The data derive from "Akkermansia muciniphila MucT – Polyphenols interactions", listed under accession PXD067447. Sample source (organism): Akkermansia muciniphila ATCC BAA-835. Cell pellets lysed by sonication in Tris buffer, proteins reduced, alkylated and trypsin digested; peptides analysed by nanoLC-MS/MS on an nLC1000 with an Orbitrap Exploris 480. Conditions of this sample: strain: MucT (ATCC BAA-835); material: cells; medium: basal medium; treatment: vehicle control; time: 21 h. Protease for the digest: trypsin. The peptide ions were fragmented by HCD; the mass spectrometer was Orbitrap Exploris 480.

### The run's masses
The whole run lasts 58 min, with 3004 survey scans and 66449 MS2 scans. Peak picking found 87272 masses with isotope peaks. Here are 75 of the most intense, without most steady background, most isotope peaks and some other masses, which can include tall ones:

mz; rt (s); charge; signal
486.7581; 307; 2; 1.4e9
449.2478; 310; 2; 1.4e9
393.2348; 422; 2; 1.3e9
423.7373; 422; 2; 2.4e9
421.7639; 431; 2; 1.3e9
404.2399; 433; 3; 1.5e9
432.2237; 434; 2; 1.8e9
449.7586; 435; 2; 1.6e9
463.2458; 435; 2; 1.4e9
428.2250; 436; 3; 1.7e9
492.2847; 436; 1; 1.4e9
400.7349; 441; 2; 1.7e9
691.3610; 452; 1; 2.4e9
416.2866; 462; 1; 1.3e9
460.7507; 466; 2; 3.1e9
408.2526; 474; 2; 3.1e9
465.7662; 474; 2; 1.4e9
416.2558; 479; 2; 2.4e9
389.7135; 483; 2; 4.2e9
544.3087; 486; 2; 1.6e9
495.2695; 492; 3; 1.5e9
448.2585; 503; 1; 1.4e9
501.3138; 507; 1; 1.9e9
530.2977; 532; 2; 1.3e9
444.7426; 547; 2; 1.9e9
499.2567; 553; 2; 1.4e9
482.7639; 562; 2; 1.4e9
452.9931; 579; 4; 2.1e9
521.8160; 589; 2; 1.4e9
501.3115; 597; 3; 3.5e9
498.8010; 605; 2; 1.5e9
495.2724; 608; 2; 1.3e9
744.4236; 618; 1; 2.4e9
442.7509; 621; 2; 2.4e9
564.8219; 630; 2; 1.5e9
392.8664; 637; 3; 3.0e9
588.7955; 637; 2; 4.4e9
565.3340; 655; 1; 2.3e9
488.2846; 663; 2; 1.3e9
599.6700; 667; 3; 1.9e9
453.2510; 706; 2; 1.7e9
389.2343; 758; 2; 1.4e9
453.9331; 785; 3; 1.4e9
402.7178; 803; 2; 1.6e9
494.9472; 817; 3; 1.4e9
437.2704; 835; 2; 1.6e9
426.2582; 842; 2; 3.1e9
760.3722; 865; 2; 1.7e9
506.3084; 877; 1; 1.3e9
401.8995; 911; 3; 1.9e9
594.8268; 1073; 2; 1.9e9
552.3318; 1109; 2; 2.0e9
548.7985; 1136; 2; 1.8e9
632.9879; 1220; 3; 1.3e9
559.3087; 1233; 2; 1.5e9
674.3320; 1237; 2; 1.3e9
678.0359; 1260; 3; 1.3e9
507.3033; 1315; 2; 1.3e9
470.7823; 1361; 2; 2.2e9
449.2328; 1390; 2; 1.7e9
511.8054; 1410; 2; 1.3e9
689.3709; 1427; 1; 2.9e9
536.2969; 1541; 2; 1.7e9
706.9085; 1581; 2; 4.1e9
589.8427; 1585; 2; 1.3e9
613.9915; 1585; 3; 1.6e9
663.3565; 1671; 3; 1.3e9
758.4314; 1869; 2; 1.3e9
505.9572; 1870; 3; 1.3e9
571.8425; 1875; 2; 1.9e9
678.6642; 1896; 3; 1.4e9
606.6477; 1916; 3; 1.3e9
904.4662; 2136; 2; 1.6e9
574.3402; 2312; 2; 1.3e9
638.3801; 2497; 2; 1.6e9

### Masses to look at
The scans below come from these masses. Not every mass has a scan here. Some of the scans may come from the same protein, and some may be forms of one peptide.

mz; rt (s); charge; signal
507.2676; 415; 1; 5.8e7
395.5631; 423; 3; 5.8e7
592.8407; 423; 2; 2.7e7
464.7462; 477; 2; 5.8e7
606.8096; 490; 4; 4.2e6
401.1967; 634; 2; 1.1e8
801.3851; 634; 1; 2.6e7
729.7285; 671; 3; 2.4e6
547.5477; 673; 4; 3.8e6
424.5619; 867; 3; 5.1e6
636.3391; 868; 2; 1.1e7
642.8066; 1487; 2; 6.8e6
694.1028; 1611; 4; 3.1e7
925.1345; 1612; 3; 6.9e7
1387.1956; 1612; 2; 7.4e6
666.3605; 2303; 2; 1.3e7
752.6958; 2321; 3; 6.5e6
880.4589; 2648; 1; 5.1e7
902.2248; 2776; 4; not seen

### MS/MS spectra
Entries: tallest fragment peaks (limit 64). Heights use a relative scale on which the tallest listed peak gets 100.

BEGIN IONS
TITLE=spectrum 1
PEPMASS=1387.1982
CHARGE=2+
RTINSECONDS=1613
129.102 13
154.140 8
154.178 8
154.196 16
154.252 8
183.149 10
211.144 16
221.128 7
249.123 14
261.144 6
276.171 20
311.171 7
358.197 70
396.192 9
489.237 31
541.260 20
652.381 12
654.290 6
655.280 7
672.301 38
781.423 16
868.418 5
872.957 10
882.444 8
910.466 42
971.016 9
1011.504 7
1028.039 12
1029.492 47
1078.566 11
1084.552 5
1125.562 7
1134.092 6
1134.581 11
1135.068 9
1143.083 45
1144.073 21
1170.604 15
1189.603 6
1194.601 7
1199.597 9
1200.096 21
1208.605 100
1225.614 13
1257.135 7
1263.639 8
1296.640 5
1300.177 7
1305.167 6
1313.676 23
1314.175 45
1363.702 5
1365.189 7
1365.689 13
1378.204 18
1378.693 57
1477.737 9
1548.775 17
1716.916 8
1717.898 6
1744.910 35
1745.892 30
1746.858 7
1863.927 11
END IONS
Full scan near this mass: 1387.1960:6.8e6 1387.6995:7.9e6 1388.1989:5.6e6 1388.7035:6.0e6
Labelled peaks: 261.144 (y(2)+ +LE); 358.197 (y(3)+ +P); 489.237 (y(4)+ +M); 1029.492 (y(9)+); 1225.614 (y(11)+ +PV); 1296.640 (y(12)+ +A); 1863.927 (y(17)+); 1125.562 (y(20)++ +KEE); 1189.603 (y(21)++ +K); 249.123 (b(2)+ +TF); 396.192 (b(3)+ +F); 652.381 (b(5)+ +KK); 781.423 (b(6)+ +E); 910.466 (b(7)+ +E); 1363.702 (b(11)+); 1477.737 (b(12)+ +N); 1548.775 (b(13)+ +A); 1744.910 (b(15)+ +PV); 872.957 (b(15)++); 971.016 (b(17)++ +PV); 1028.039 (b(18)++ +N); 1078.566 (b(19)++ +T); 1143.083 (b(20)++ +E); 1208.605 (b(21)++ +M); 1257.135 (b(22)++ +P); 1313.676 (b(23)++ +L); 1134.581 (b(20)-NH3++); 1199.597 (b(21)-H2O++); 1200.096 (b(21)-NH3++); 1305.167 (b(23)-NH3++); 221.128 (a(2)+); 1716.916 (a(15)+); 1378.204 (parent-H2O++); 1378.693 (parent-NH3++); 183.149 (PL-CO internal); 211.144 (PL internal); 276.171 (FK internal); 311.171 (PVN internal); 541.260 (PVNTE internal); 672.301 (PVNTEM internal); 1314.175 (b(23)++ isotope)
Potential peptides:
#1 TFFKKEEPREANAPVPVNTEMPLE [very high, 99%]
From: NADH-quinone oxidoreductase subunit B (nuoB, B2UPT6)

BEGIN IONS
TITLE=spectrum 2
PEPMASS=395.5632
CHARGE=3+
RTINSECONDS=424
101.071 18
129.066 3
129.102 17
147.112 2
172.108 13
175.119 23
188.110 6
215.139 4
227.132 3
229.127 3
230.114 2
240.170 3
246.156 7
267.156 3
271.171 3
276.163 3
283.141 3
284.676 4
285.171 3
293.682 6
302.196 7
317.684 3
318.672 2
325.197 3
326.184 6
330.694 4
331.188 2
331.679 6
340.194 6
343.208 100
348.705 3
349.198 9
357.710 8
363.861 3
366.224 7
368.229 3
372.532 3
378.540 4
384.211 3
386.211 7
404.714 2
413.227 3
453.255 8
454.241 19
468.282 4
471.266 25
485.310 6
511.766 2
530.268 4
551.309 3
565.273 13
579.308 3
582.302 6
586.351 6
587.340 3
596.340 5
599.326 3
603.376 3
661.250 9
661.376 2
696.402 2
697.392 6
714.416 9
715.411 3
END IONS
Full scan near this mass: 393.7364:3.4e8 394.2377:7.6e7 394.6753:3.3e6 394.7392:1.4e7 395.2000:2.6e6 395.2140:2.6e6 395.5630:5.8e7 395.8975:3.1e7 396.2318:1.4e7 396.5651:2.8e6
Labelled peaks: 175.119 (y(1)+ +R); 246.156 (y(2)+ +A); 343.208 (y(3)+ +P); 172.108 (y(3)++); 471.266 (y(4)+ +Q); 599.326 (y(5)+ +Q); 129.102 (b(2)++ +KK); 485.310 (b(4)+ +LD); 586.351 (b(5)+ +T); 293.682 (b(5)++); 714.416 (b(6)+ +Q); 357.710 (b(6)++); 229.127 (y(2)-NH3+); 325.197 (y(3)-H2O+); 326.184 (y(3)-NH3+); 453.255 (y(4)-H2O+); 454.241 (y(4)-NH3+); 582.302 (y(5)-NH3+); 240.170 (b(2)-NH3+); 468.282 (b(4)-NH3+); 284.676 (b(5)-H2O++); 285.171 (b(5)-NH3++); 696.402 (b(6)-H2O+); 697.392 (b(6)-NH3+); 348.705 (b(6)-H2O++); 349.198 (b(6)-NH3++); 413.227 (b(7)-NH3++); 230.114 (TQ internal); 101.071 (Imm-Q)
Potential peptides:
#1 KKLDTQQPAR [very high, 99%]
From: NADH-quinone oxidoreductase subunit B (nuoB, B2UPT6)

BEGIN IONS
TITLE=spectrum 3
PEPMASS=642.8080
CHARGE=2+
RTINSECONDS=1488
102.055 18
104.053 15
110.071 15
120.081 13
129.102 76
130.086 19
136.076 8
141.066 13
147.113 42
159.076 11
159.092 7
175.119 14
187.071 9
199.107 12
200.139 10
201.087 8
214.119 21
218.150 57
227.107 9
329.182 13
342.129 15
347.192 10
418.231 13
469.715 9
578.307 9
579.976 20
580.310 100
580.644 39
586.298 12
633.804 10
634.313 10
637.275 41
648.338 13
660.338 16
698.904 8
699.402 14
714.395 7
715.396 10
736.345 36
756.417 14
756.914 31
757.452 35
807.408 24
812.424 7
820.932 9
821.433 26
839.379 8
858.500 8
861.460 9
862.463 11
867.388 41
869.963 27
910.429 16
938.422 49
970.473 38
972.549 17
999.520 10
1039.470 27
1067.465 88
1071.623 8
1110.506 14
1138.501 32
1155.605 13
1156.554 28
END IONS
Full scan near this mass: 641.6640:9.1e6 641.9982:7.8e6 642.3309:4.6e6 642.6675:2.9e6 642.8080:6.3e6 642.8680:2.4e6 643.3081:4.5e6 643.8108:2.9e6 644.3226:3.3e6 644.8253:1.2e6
Labelled peaks: 147.113 (y(1)+ +K); 218.150 (y(2)+ +A); 347.192 (y(3)+ +E); 418.231 (y(4)+ +A); 648.338 (y(6)+ +VM); 637.275 (b(5)+); 736.345 (b(6)+ +V); 867.388 (b(7)+ +M); 938.422 (b(8)+ +A); 469.715 (b(8)++); 1067.465 (b(9)+ +E); 1138.501 (b(10)+ +A); 129.102 (y(1)-H2O+); 130.086 (y(1)-NH3+); 200.139 (y(2)-H2O+); 329.182 (y(3)-H2O+); 910.429 (a(8)+); 1039.470 (a(9)+); 1110.506 (a(10)+); 633.804 (parent-H2O++); 102.055 (Imm-E); 104.053 (Imm-M); 120.081 (Imm-F)
Potential peptides:
#1 SRFMDVMAEAK [very high, 99%]
From: DNA polymerase III delta' subunit (Amuc_0612, B2UPH2)
Likely interfering peptide: KWYFGAGGSVGR/2 at m/z 642.83, with 175.119 (y(1)+); 660.338 (y(8)+); 807.408 (y(9)+); 970.473 (y(10)+); 1156.554 (y(11)+)

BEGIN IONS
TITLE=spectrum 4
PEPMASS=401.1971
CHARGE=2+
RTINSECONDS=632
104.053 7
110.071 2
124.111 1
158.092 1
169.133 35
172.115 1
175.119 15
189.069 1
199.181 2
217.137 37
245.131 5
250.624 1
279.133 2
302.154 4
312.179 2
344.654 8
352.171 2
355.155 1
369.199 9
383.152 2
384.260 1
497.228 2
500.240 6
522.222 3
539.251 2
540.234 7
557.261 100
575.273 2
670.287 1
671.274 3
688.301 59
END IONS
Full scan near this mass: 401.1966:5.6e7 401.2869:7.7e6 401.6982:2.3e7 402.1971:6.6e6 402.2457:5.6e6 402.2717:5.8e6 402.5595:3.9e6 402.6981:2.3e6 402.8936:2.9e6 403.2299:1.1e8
Labelled peaks: 175.119 (y(1)+ +R); 312.179 (y(2)+ +H); 369.199 (y(3)+ +G); 500.240 (y(4)+ +M); 250.624 (y(4)++); 557.261 (y(5)+ +G); 279.133 (y(5)++); 688.301 (y(6)+ +M); 344.654 (y(6)++); 245.131 (b(2)+ +IM); 302.154 (b(3)+ +G); 158.092 (y(1)-NH3+); 352.171 (y(3)-NH3+); 540.234 (y(5)-NH3+); 671.274 (y(6)-NH3+); 217.137 (a(2)+); 189.069 (MG internal); 383.152 (GMGH internal); 104.053 (Imm-M); 110.071 (Imm-H)
Potential peptides:
#1 IMGMGHR [very high, 99%]
From: Citrate synthase (Amuc_1572, B2ULK6)

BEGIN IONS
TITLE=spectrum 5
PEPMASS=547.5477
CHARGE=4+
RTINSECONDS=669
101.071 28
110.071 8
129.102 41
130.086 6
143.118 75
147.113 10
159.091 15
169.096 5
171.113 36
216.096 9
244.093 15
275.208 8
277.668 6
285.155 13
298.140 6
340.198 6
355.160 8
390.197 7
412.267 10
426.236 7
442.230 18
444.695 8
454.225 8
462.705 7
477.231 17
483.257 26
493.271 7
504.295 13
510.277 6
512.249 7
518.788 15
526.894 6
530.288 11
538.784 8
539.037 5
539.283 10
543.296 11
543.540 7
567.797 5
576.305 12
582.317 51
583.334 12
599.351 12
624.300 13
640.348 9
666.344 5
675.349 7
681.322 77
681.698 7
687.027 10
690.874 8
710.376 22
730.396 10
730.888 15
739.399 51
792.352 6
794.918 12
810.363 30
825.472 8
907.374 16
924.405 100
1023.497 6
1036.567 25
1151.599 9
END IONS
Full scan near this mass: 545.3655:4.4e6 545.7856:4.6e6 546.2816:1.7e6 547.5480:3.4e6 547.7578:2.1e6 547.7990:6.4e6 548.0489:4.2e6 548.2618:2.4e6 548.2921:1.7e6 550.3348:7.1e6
Labelled peaks: 147.113 (y(1)+ +K); 275.208 (y(2)+ +K); 412.267 (y(3)+ +H); 825.472 (y(7)+); 640.348 (y(11)++); 690.874 (y(12)++ +T); 739.399 (y(13)++ +P); 493.271 (y(13)+++); 687.027 (y(19)+++); 426.236 (b(4)+); 483.257 (b(5)+ +G); 582.317 (b(6)+ +V); 710.376 (b(7)+ +Q); 1036.567 (b(10)+ +PTK); 518.788 (b(10)++); 1151.599 (b(11)+ +D); 576.305 (b(11)++); 129.102 (y(1)-H2O+); 130.086 (y(1)-NH3+); 730.396 (y(13)-H2O++); 730.888 (y(13)-NH3++); 794.918 (y(14)-NH3++); 510.277 (b(10)-NH3++); 567.797 (b(11)-NH3++); 543.296 (parent-NH3++++); 298.140 (PAE internal); 355.160 (PAEG internal); 442.230 (PTKD internal); 539.283 (PTKDP internal); 101.071 (Imm-Q); 110.071 (Imm-H); 159.091 (Imm-W)
Potential peptides:
#1 KPAEGVQPTKDPNGWGLHKK [very high, 99%]
From: Peptidase M60 domain-containing protein (Amuc_0627, B2UPI7)
Likely interfering peptide: AVNEGFSGGEK/2 at m/z 547.76, with 171.113 (b(2)+); 285.155 (b(3)+); 390.197 (y(4)+); 477.231 (y(5)+); 624.300 (y(6)+); 681.322 (y(7)+); 810.363 (y(8)+); 924.405 (y(9)+)

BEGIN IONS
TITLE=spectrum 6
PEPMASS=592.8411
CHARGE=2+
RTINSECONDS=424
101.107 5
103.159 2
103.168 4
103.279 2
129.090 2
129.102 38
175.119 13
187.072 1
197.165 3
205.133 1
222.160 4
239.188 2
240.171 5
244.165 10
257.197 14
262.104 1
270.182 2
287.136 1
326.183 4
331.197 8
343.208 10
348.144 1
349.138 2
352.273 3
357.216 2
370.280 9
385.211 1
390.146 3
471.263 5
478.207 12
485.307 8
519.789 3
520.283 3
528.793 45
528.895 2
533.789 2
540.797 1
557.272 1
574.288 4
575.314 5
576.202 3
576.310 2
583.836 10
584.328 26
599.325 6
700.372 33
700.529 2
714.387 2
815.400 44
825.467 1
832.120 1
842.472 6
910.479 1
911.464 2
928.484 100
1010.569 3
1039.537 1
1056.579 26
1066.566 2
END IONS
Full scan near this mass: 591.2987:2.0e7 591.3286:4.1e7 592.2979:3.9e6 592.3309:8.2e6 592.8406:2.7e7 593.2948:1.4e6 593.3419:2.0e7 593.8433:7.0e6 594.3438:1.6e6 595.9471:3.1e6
Same neutral mass as scan 2, in a different charge state and at about the same time. Shared peaks include that scan's b(4)+, y(1)+, y(3)+, y(4)+ and y(5)+.
Labelled peaks: 175.119 (y(1)+ +R); 343.208 (y(3)+ +PA); 471.263 (y(4)+ +Q); 599.325 (y(5)+ +Q); 700.372 (y(6)+ +T); 815.400 (y(7)+ +D); 928.484 (y(8)+ +L); 1056.579 (y(9)+ +K); 528.793 (y(9)++); 257.197 (b(2)+ +KK); 370.280 (b(3)+ +L); 485.307 (b(4)+ +D); 842.472 (b(7)+ +TQQ); 1010.569 (b(9)+ +PA); 326.183 (y(3)-NH3+); 910.479 (y(8)-H2O+); 911.464 (y(8)-NH3+); 519.789 (y(9)-H2O++); 520.283 (y(9)-NH3++); 239.188 (b(2)-H2O+); 240.171 (b(2)-NH3+); 352.273 (b(3)-H2O+); 101.107 (a(1)+); 583.836 (parent-H2O++); 584.328 (parent-NH3++); 357.216 (KLD internal)
Potential peptides:
#1 KKLDTQQPAR [very high, 99%]
From: NADH-quinone oxidoreductase subunit B (nuoB, B2UPT6)

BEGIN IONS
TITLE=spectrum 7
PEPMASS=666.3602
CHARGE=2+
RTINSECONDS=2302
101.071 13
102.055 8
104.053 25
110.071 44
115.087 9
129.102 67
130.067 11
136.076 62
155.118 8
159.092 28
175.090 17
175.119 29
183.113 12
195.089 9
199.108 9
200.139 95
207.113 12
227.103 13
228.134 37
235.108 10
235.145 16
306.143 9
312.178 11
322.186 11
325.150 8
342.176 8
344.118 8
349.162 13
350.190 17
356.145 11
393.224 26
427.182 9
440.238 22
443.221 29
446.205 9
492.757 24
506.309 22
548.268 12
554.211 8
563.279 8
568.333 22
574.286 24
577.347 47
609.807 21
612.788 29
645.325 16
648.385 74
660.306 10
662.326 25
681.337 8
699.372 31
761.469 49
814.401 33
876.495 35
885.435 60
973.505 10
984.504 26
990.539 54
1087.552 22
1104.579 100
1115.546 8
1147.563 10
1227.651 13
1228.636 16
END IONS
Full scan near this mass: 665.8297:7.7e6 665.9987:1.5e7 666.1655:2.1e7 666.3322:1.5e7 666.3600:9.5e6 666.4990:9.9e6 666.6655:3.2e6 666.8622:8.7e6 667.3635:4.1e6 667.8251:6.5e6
Labelled peaks: 175.119 (y(1)+ +R); 322.186 (y(2)+ +F); 393.224 (y(3)+ +A); 506.309 (y(4)+ +L); 577.347 (y(5)+ +A); 648.385 (y(6)+ +A); 761.469 (y(7)+ +L); 876.495 (y(8)+ +D); 990.539 (y(9)+ +N); 1104.579 (y(10)+ +N); 228.134 (b(2)+ +NL); 342.176 (b(3)+ +N); 973.505 (y(9)-NH3+); 1087.552 (y(10)-NH3+); 325.150 (b(3)-NH3+); 200.139 (a(2)+); 344.118 (NND internal)
Potential peptides:
#1 NLNNDLAALAFR [very high, 99%]
From: DNA polymerase III delta' subunit (Amuc_0612, B2UPH2)

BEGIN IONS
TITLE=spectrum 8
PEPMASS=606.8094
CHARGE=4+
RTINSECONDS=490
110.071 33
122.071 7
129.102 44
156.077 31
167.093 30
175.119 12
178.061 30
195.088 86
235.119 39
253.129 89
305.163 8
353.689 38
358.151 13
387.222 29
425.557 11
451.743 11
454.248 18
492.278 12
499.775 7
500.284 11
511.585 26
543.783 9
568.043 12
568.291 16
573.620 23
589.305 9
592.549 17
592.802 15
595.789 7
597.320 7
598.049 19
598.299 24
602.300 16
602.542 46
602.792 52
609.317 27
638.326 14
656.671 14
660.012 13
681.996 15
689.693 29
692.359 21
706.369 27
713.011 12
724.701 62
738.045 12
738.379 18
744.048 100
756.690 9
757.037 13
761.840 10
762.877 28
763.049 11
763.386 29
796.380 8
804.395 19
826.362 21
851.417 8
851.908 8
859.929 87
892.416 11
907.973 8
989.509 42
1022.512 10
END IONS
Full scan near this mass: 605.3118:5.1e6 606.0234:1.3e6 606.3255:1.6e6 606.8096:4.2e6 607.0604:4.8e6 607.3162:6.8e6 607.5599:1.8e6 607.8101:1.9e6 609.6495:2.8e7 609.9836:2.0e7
Labelled peaks: -
Potential peptides: unknown

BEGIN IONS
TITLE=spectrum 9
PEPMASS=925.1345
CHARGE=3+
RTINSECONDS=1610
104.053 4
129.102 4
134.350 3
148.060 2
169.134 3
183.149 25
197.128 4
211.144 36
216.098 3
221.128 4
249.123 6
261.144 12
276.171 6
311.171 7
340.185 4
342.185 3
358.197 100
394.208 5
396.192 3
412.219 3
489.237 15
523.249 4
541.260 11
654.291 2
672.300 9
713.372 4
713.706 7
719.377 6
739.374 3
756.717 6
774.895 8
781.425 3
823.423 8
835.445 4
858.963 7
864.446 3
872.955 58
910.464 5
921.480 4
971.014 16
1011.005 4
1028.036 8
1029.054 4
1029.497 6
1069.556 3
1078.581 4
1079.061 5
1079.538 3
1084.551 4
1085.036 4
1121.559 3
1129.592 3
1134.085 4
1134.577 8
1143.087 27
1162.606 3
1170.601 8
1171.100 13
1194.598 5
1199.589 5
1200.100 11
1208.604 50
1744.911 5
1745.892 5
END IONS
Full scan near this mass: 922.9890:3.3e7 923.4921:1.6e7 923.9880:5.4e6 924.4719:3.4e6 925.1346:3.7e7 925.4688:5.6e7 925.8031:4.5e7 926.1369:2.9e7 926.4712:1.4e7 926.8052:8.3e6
Same neutral mass as scan 1, at another charge and at about the same time. The peaks in common include scan 1's b(17)++, b(18)++, b(20)++, b(21)++, y(2)+, y(3)+, y(4)+ and y(9)+.
Labelled peaks: 148.060 (y(1)+ +E); 261.144 (y(2)+ +L); 358.197 (y(3)+ +P); 489.237 (y(4)+ +M); 1029.497 (y(9)+); 249.123 (b(2)+ +TF); 396.192 (b(3)+ +F); 781.425 (b(6)+ +KKE); 910.464 (b(7)+ +E); 739.374 (b(12)++); 774.895 (b(13)++ +A); 823.423 (b(14)++ +P); 1744.911 (b(15)+ +V); 872.955 (b(15)++); 921.480 (b(16)++ +P); 971.014 (b(17)++ +V); 1028.036 (b(18)++ +N); 1143.087 (b(20)++ +TE); 1208.604 (b(21)++ +M); 340.185 (y(3)-H2O+); 864.446 (b(15)-NH3++); 1069.556 (b(19)-H2O++); 1134.085 (b(20)-H2O++); 1134.577 (b(20)-NH3++); 1199.589 (b(21)-H2O++); 221.128 (a(2)+); 169.134 (PV-CO internal); 183.149 (PL-CO internal); 197.128 (PV internal); 211.144 (PL internal); 216.098 (NT internal); 276.171 (FK internal); 311.171 (PVN internal); 342.185 (MPL internal); 412.219 (PVNT internal); 541.260 (PVNTE internal); 672.300 (PVNTEM internal); 104.053 (Imm-M); 1200.100 (b(21)-H2O++ isotope)
Potential peptides:
#1 TFFKKEEPREANAPVPVNTEMPLE [very high, 99%]
From: NADH-quinone oxidoreductase subunit B (nuoB, B2UPT6)

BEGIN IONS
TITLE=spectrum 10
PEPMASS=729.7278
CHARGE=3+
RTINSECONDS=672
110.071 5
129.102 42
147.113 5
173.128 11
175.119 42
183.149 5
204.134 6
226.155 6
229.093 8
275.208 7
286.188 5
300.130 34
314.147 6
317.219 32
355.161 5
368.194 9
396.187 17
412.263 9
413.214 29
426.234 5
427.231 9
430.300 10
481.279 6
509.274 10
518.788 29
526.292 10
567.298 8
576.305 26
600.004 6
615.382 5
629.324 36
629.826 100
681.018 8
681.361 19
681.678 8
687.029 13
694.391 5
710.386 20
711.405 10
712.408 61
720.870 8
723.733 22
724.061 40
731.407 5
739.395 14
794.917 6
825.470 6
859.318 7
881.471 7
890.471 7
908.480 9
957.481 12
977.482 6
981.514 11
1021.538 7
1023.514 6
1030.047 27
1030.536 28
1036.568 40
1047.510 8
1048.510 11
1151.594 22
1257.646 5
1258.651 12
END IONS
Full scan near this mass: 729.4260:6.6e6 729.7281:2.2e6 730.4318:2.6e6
Same neutral mass as scan 5, at another charge and at about the same time. Recurring here: that scan's b(11)+, b(11)++, y(1)+, y(2)+, y(3)+, y(7)+, y(13)++ and y(19)+++.
Labelled peaks: 147.113 (y(1)+ +K); 275.208 (y(2)+ +K); 412.263 (y(3)+ +H); 825.470 (y(7)+); 739.395 (y(13)++); 881.471 (y(16)++ +GVQ); 981.514 (y(18)++ +AE); 1030.047 (y(19)++ +P); 687.029 (y(19)+++); 226.155 (b(2)+ +KP); 426.234 (b(4)+ +AE); 710.386 (b(7)+ +GVQ); 908.480 (b(9)+ +PT); 1036.568 (b(10)+ +K); 518.788 (b(10)++); 1151.594 (b(11)+ +D); 576.305 (b(11)++); 129.102 (y(1)-H2O+); 794.917 (y(14)-NH3++); 1021.538 (y(19)-NH3++); 890.471 (b(9)-H2O+); 567.298 (b(11)-H2O++); 723.733 (parent-H2O+++); 724.061 (parent-NH3+++); 355.161 (PAEG internal); 110.071 (Imm-H)
Potential peptides:
#1 KPAEGVQPTKDPNGWGLHKK [very high, 99%]
From: Peptidase M60 domain-containing protein (Amuc_0627, B2UPI7)

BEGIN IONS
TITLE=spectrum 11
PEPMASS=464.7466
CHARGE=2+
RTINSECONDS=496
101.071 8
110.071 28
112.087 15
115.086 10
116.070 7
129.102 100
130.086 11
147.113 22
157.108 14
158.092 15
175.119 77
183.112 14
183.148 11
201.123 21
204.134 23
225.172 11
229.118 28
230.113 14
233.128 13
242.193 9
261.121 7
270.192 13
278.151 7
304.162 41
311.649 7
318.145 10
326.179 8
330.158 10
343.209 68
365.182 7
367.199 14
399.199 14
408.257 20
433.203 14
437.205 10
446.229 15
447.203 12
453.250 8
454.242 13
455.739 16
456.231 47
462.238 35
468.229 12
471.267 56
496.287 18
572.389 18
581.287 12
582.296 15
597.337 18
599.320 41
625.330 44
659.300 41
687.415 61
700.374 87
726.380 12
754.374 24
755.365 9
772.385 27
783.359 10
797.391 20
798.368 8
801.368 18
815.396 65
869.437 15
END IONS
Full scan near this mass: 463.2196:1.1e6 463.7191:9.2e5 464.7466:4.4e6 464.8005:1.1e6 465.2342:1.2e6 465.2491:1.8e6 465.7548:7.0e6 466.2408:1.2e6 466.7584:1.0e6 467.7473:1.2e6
Compared with scan 6, this peptide measures about 256.19 Da lighter. Recurring here: scan 6's y(1)+, y(3)+, y(4)+, y(5)+, y(6)+ and y(7)+. Shifted by that mass: scan 6's b(4)+ to 229.118 (b(2)+ here), b(9)+ to 754.374 (b(7)+ here).
Labelled peaks: 175.119 (y(1)+ +R); 343.209 (y(3)+ +PA); 471.267 (y(4)+ +Q); 599.320 (y(5)+ +Q); 700.374 (y(6)+ +T); 815.396 (y(7)+ +D); 229.118 (b(2)+ +LD); 754.374 (b(7)+); 157.108 (y(1)-H2O+); 158.092 (y(1)-NH3+); 326.179 (y(3)-NH3+); 454.242 (y(4)-NH3+); 582.296 (y(5)-NH3+); 797.391 (y(7)-H2O+); 798.368 (y(7)-NH3+); 399.199 (y(7)-H2O++); 201.123 (a(2)+); 726.380 (a(7)+); 455.739 (parent-H2O++); 456.231 (parent-NH3++); 230.113 (TQ internal); 101.071 (Imm-Q); 112.087 (Imm-R-NH3)
Potential peptides:
#1 LDTQQPAR [very high, 99%]
From: NADH-quinone oxidoreductase subunit B (nuoB, B2UPT6)
Likely interfering peptide: RIPEEER/2 at m/z 464.75, with 270.192 (b(2)+); 304.162 (y(2)+); 433.203 (y(3)+); 496.287 (b(4)+); 625.330 (b(5)+); 659.300 (y(5)+); 772.385 (y(6)+)

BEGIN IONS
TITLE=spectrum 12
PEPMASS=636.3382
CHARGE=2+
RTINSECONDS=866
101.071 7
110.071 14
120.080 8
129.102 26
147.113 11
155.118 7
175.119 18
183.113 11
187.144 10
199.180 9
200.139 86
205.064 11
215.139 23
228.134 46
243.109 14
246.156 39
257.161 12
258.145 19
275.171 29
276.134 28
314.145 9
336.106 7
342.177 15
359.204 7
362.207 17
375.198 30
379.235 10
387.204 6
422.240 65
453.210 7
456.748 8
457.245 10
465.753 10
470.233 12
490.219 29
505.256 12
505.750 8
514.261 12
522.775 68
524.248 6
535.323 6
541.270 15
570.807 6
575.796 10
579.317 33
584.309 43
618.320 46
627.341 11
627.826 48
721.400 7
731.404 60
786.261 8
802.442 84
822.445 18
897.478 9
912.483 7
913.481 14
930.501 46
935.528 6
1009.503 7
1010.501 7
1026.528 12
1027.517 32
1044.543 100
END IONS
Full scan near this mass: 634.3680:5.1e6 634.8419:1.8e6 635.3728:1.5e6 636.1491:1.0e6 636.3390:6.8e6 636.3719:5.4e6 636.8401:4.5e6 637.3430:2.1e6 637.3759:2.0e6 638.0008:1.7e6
Labelled peaks: 175.119 (y(1)+ +R); 246.156 (y(2)+ +A); 375.198 (y(3)+ +E); 618.320 (y(5)+ +KD); 731.404 (y(6)+ +L); 802.442 (y(7)+ +A); 930.501 (y(8)+ +Q); 465.753 (y(8)++); 1044.543 (y(9)+ +N); 522.775 (y(9)++); 579.317 (y(10)++ +L); 228.134 (b(2)+ +NL); 342.177 (b(3)+ +N); 470.233 (b(4)+ +Q); 541.270 (b(5)+ +A); 897.478 (b(8)+ +LKD); 1026.528 (b(9)+ +E); 912.483 (y(8)-H2O+); 913.481 (y(8)-NH3+); 456.748 (y(8)-H2O++); 457.245 (y(8)-NH3++); 1027.517 (y(9)-NH3+); 514.261 (y(9)-NH3++); 570.807 (y(10)-NH3++); 453.210 (b(4)-NH3+); 524.248 (b(5)-NH3+); 1009.503 (b(9)-NH3+); 505.256 (b(9)-NH3++); 200.139 (a(2)+); 627.826 (parent-NH3++); 243.109 (NQ internal); 314.145 (NQA internal); 101.071 (Imm-Q); 1010.501 (b(9)-NH3+ isotope)
Potential peptides:
#1 NLNQALKDEAR [very high, 99%]
From: DNA polymerase III delta' subunit (Amuc_0612, B2UPH2)

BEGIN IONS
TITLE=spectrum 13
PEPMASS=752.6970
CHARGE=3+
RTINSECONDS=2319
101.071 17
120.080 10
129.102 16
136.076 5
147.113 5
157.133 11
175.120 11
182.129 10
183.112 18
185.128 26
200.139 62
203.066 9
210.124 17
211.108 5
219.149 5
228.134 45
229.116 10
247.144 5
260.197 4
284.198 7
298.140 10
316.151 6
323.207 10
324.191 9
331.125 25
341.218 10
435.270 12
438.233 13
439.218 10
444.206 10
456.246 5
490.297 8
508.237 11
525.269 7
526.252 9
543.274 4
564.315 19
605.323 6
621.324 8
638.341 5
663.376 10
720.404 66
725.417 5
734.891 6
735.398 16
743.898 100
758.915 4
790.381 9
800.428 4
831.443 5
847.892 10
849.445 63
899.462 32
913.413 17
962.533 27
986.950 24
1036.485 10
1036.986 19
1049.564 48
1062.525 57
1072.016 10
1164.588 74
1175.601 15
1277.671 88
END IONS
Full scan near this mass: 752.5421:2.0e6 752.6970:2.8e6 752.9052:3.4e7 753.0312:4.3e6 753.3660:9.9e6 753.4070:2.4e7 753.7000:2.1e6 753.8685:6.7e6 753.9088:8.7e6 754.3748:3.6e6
Labelled peaks: 147.113 (y(1)+ +K); 260.197 (y(2)+ +L); 790.381 (y(14)++); 847.892 (y(15)++ +D); 913.413 (y(16)++ +M); 986.950 (y(17)++ +F); 1036.485 (y(18)++ +V); 185.128 (b(2)+ +IA); 284.198 (b(3)+ +V); 129.102 (y(1)-H2O+); 157.133 (a(2)+); 120.080 (Imm-F); 1036.986 (y(18)++ isotope)
Potential peptides:
#1 IAVFMDAERMNDEAANAFLK [high, 90%]
From: DNA polymerase III delta' subunit (Amuc_0612, B2UPH2)

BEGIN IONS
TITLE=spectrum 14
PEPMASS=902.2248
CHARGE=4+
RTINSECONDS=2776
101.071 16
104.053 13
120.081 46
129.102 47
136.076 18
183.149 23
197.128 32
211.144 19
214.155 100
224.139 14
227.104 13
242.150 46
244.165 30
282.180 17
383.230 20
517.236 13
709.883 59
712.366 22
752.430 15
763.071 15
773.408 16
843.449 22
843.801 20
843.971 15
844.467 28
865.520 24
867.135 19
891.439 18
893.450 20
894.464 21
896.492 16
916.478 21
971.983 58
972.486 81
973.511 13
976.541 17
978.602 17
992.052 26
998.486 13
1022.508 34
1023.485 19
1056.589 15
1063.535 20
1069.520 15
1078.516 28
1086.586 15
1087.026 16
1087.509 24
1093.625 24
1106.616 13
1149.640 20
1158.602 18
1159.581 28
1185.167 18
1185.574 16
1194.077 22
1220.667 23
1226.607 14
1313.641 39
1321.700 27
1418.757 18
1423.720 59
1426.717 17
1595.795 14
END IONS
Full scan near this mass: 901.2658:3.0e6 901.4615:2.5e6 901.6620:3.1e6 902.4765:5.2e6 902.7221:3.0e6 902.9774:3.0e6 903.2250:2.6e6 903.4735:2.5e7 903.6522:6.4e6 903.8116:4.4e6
Labelled peaks: 244.165 (y(2)+ +PK); 916.478 (y(9)+); 1063.535 (y(10)+ +F); 1226.607 (y(11)+ +Y); 1313.641 (y(12)+ +S); 1426.717 (y(13)+ +I); 971.983 (y(18)++); 1022.508 (y(19)++ +T); 1087.026 (y(20)++ +E); 1194.077 (y(22)++ +DV); 242.150 (b(2)+ +QI); 129.102 (y(1)-H2O+); 1078.516 (y(20)-NH3++); 1185.574 (y(22)-NH3++); 224.139 (b(2)-H2O+); 282.180 (b(5)-NH3++); 976.541 (b(9)-NH3+); 101.071 (a(1)+); 214.155 (a(2)+); 120.081 (Imm-F); 136.076 (Imm-Y); 972.486 (y(18)++ isotope)
Potential peptides:
#1 QIPLKEGINIIDVETPANAYISYFTEDAGKAPK [high, 90%]
From: Peptidase M60 domain-containing protein (Amuc_0627, B2UPI7)

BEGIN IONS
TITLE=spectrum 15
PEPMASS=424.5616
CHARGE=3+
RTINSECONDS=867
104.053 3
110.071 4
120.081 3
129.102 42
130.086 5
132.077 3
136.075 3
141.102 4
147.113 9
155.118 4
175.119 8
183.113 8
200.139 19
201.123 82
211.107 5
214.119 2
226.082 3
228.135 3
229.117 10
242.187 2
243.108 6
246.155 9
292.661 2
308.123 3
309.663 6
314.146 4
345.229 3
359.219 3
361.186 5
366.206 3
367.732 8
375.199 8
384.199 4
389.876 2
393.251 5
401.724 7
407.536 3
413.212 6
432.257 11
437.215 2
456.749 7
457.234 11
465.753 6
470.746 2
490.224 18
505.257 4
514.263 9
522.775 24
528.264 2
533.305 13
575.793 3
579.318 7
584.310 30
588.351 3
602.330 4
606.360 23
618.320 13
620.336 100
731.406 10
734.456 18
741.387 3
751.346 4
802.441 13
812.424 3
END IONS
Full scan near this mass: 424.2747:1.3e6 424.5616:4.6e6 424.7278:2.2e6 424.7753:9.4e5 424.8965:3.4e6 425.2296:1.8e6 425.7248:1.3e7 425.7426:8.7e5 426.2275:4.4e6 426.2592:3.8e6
Same neutral mass as scan 12, at another charge and at about the same time. Shared peaks include that scan's y(2)+, y(3)+, y(5)+, y(6)+, y(7)+, y(8)++, y(9)++ and y(10)++.
Labelled peaks: 175.119 (y(1)+ +R); 246.155 (y(2)+ +A); 375.199 (y(3)+ +E); 490.224 (y(4)+ +D); 618.320 (y(5)+ +K); 309.663 (y(5)++); 731.406 (y(6)+ +L); 366.206 (y(6)++); 802.441 (y(7)+ +A); 401.724 (y(7)++); 465.753 (y(8)++ +Q); 522.775 (y(9)++ +N); 579.318 (y(10)++ +L); 228.135 (b(2)+ +NL); 456.749 (y(8)-H2O++); 514.263 (y(9)-NH3++); 211.107 (b(2)-NH3+); 200.139 (a(2)+); 314.146 (NQA internal)
Potential peptides:
#1 NLNQALKDEAR [very high, 99%]
From: DNA polymerase III delta' subunit (Amuc_0612, B2UPH2)

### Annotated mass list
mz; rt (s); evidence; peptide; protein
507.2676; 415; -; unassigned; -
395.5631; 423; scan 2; KKLDTQQPAR; nuoB
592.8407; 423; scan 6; KKLDTQQPAR; nuoB
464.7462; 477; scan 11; LDTQQPAR; nuoB
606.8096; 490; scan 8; unassigned; -
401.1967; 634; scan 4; IMGMGHR; Citrate synthase (B2ULK6)
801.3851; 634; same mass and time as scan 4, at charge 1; IMGMGHR; Citrate synthase (B2ULK6)
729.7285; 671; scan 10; KPAEGVQPTKDPNGWGLHKK; Peptidase M60 domain-containing protein (B2UPI7)
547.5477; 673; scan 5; KPAEGVQPTKDPNGWGLHKK; Peptidase M60 domain-containing protein (B2UPI7)
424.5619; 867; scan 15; NLNQALKDEAR; DNA polymerase III delta' subunit (B2UPH2)
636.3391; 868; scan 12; NLNQALKDEAR; DNA polymerase III delta' subunit (B2UPH2)
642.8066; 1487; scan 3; SRFMDVMAEAK; DNA polymerase III delta' subunit (B2UPH2)
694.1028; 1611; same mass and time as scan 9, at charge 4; TFFKKEEPREANAPVPVNTEMPLE; nuoB
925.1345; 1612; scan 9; TFFKKEEPREANAPVPVNTEMPLE; nuoB
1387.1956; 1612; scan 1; TFFKKEEPREANAPVPVNTEMPLE; nuoB
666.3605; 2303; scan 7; NLNNDLAALAFR; DNA polymerase III delta' subunit (B2UPH2)
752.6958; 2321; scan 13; IAVFMDAERMNDEAANAFLK; DNA polymerase III delta' subunit (B2UPH2)
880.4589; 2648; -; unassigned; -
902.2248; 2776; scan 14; QIPLKEGINIIDVETPANAYISYFTEDAGKAPK; Peptidase M60 domain-containing protein (B2UPI7)

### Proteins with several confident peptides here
- Scans 1, 2, 6, 9 and 11: 3 peptides of NADH-quinone oxidoreductase subunit B (nuoB, B2UPT6). These scans cover residues 160-193 of its 193 residues.
- Scans 3, 7, 12, 13 and 15: 4 peptides of DNA polymerase III delta' subunit (Amuc_0612, B2UPH2). These scans cover residues 97-116, 175-197 and 203-213 of its 322 residues.
- Scans 5, 10 and 14: 2 peptides of Peptidase M60 domain-containing protein (Amuc_0627, B2UPI7). These scans cover residues 135-187 of its 506 residues.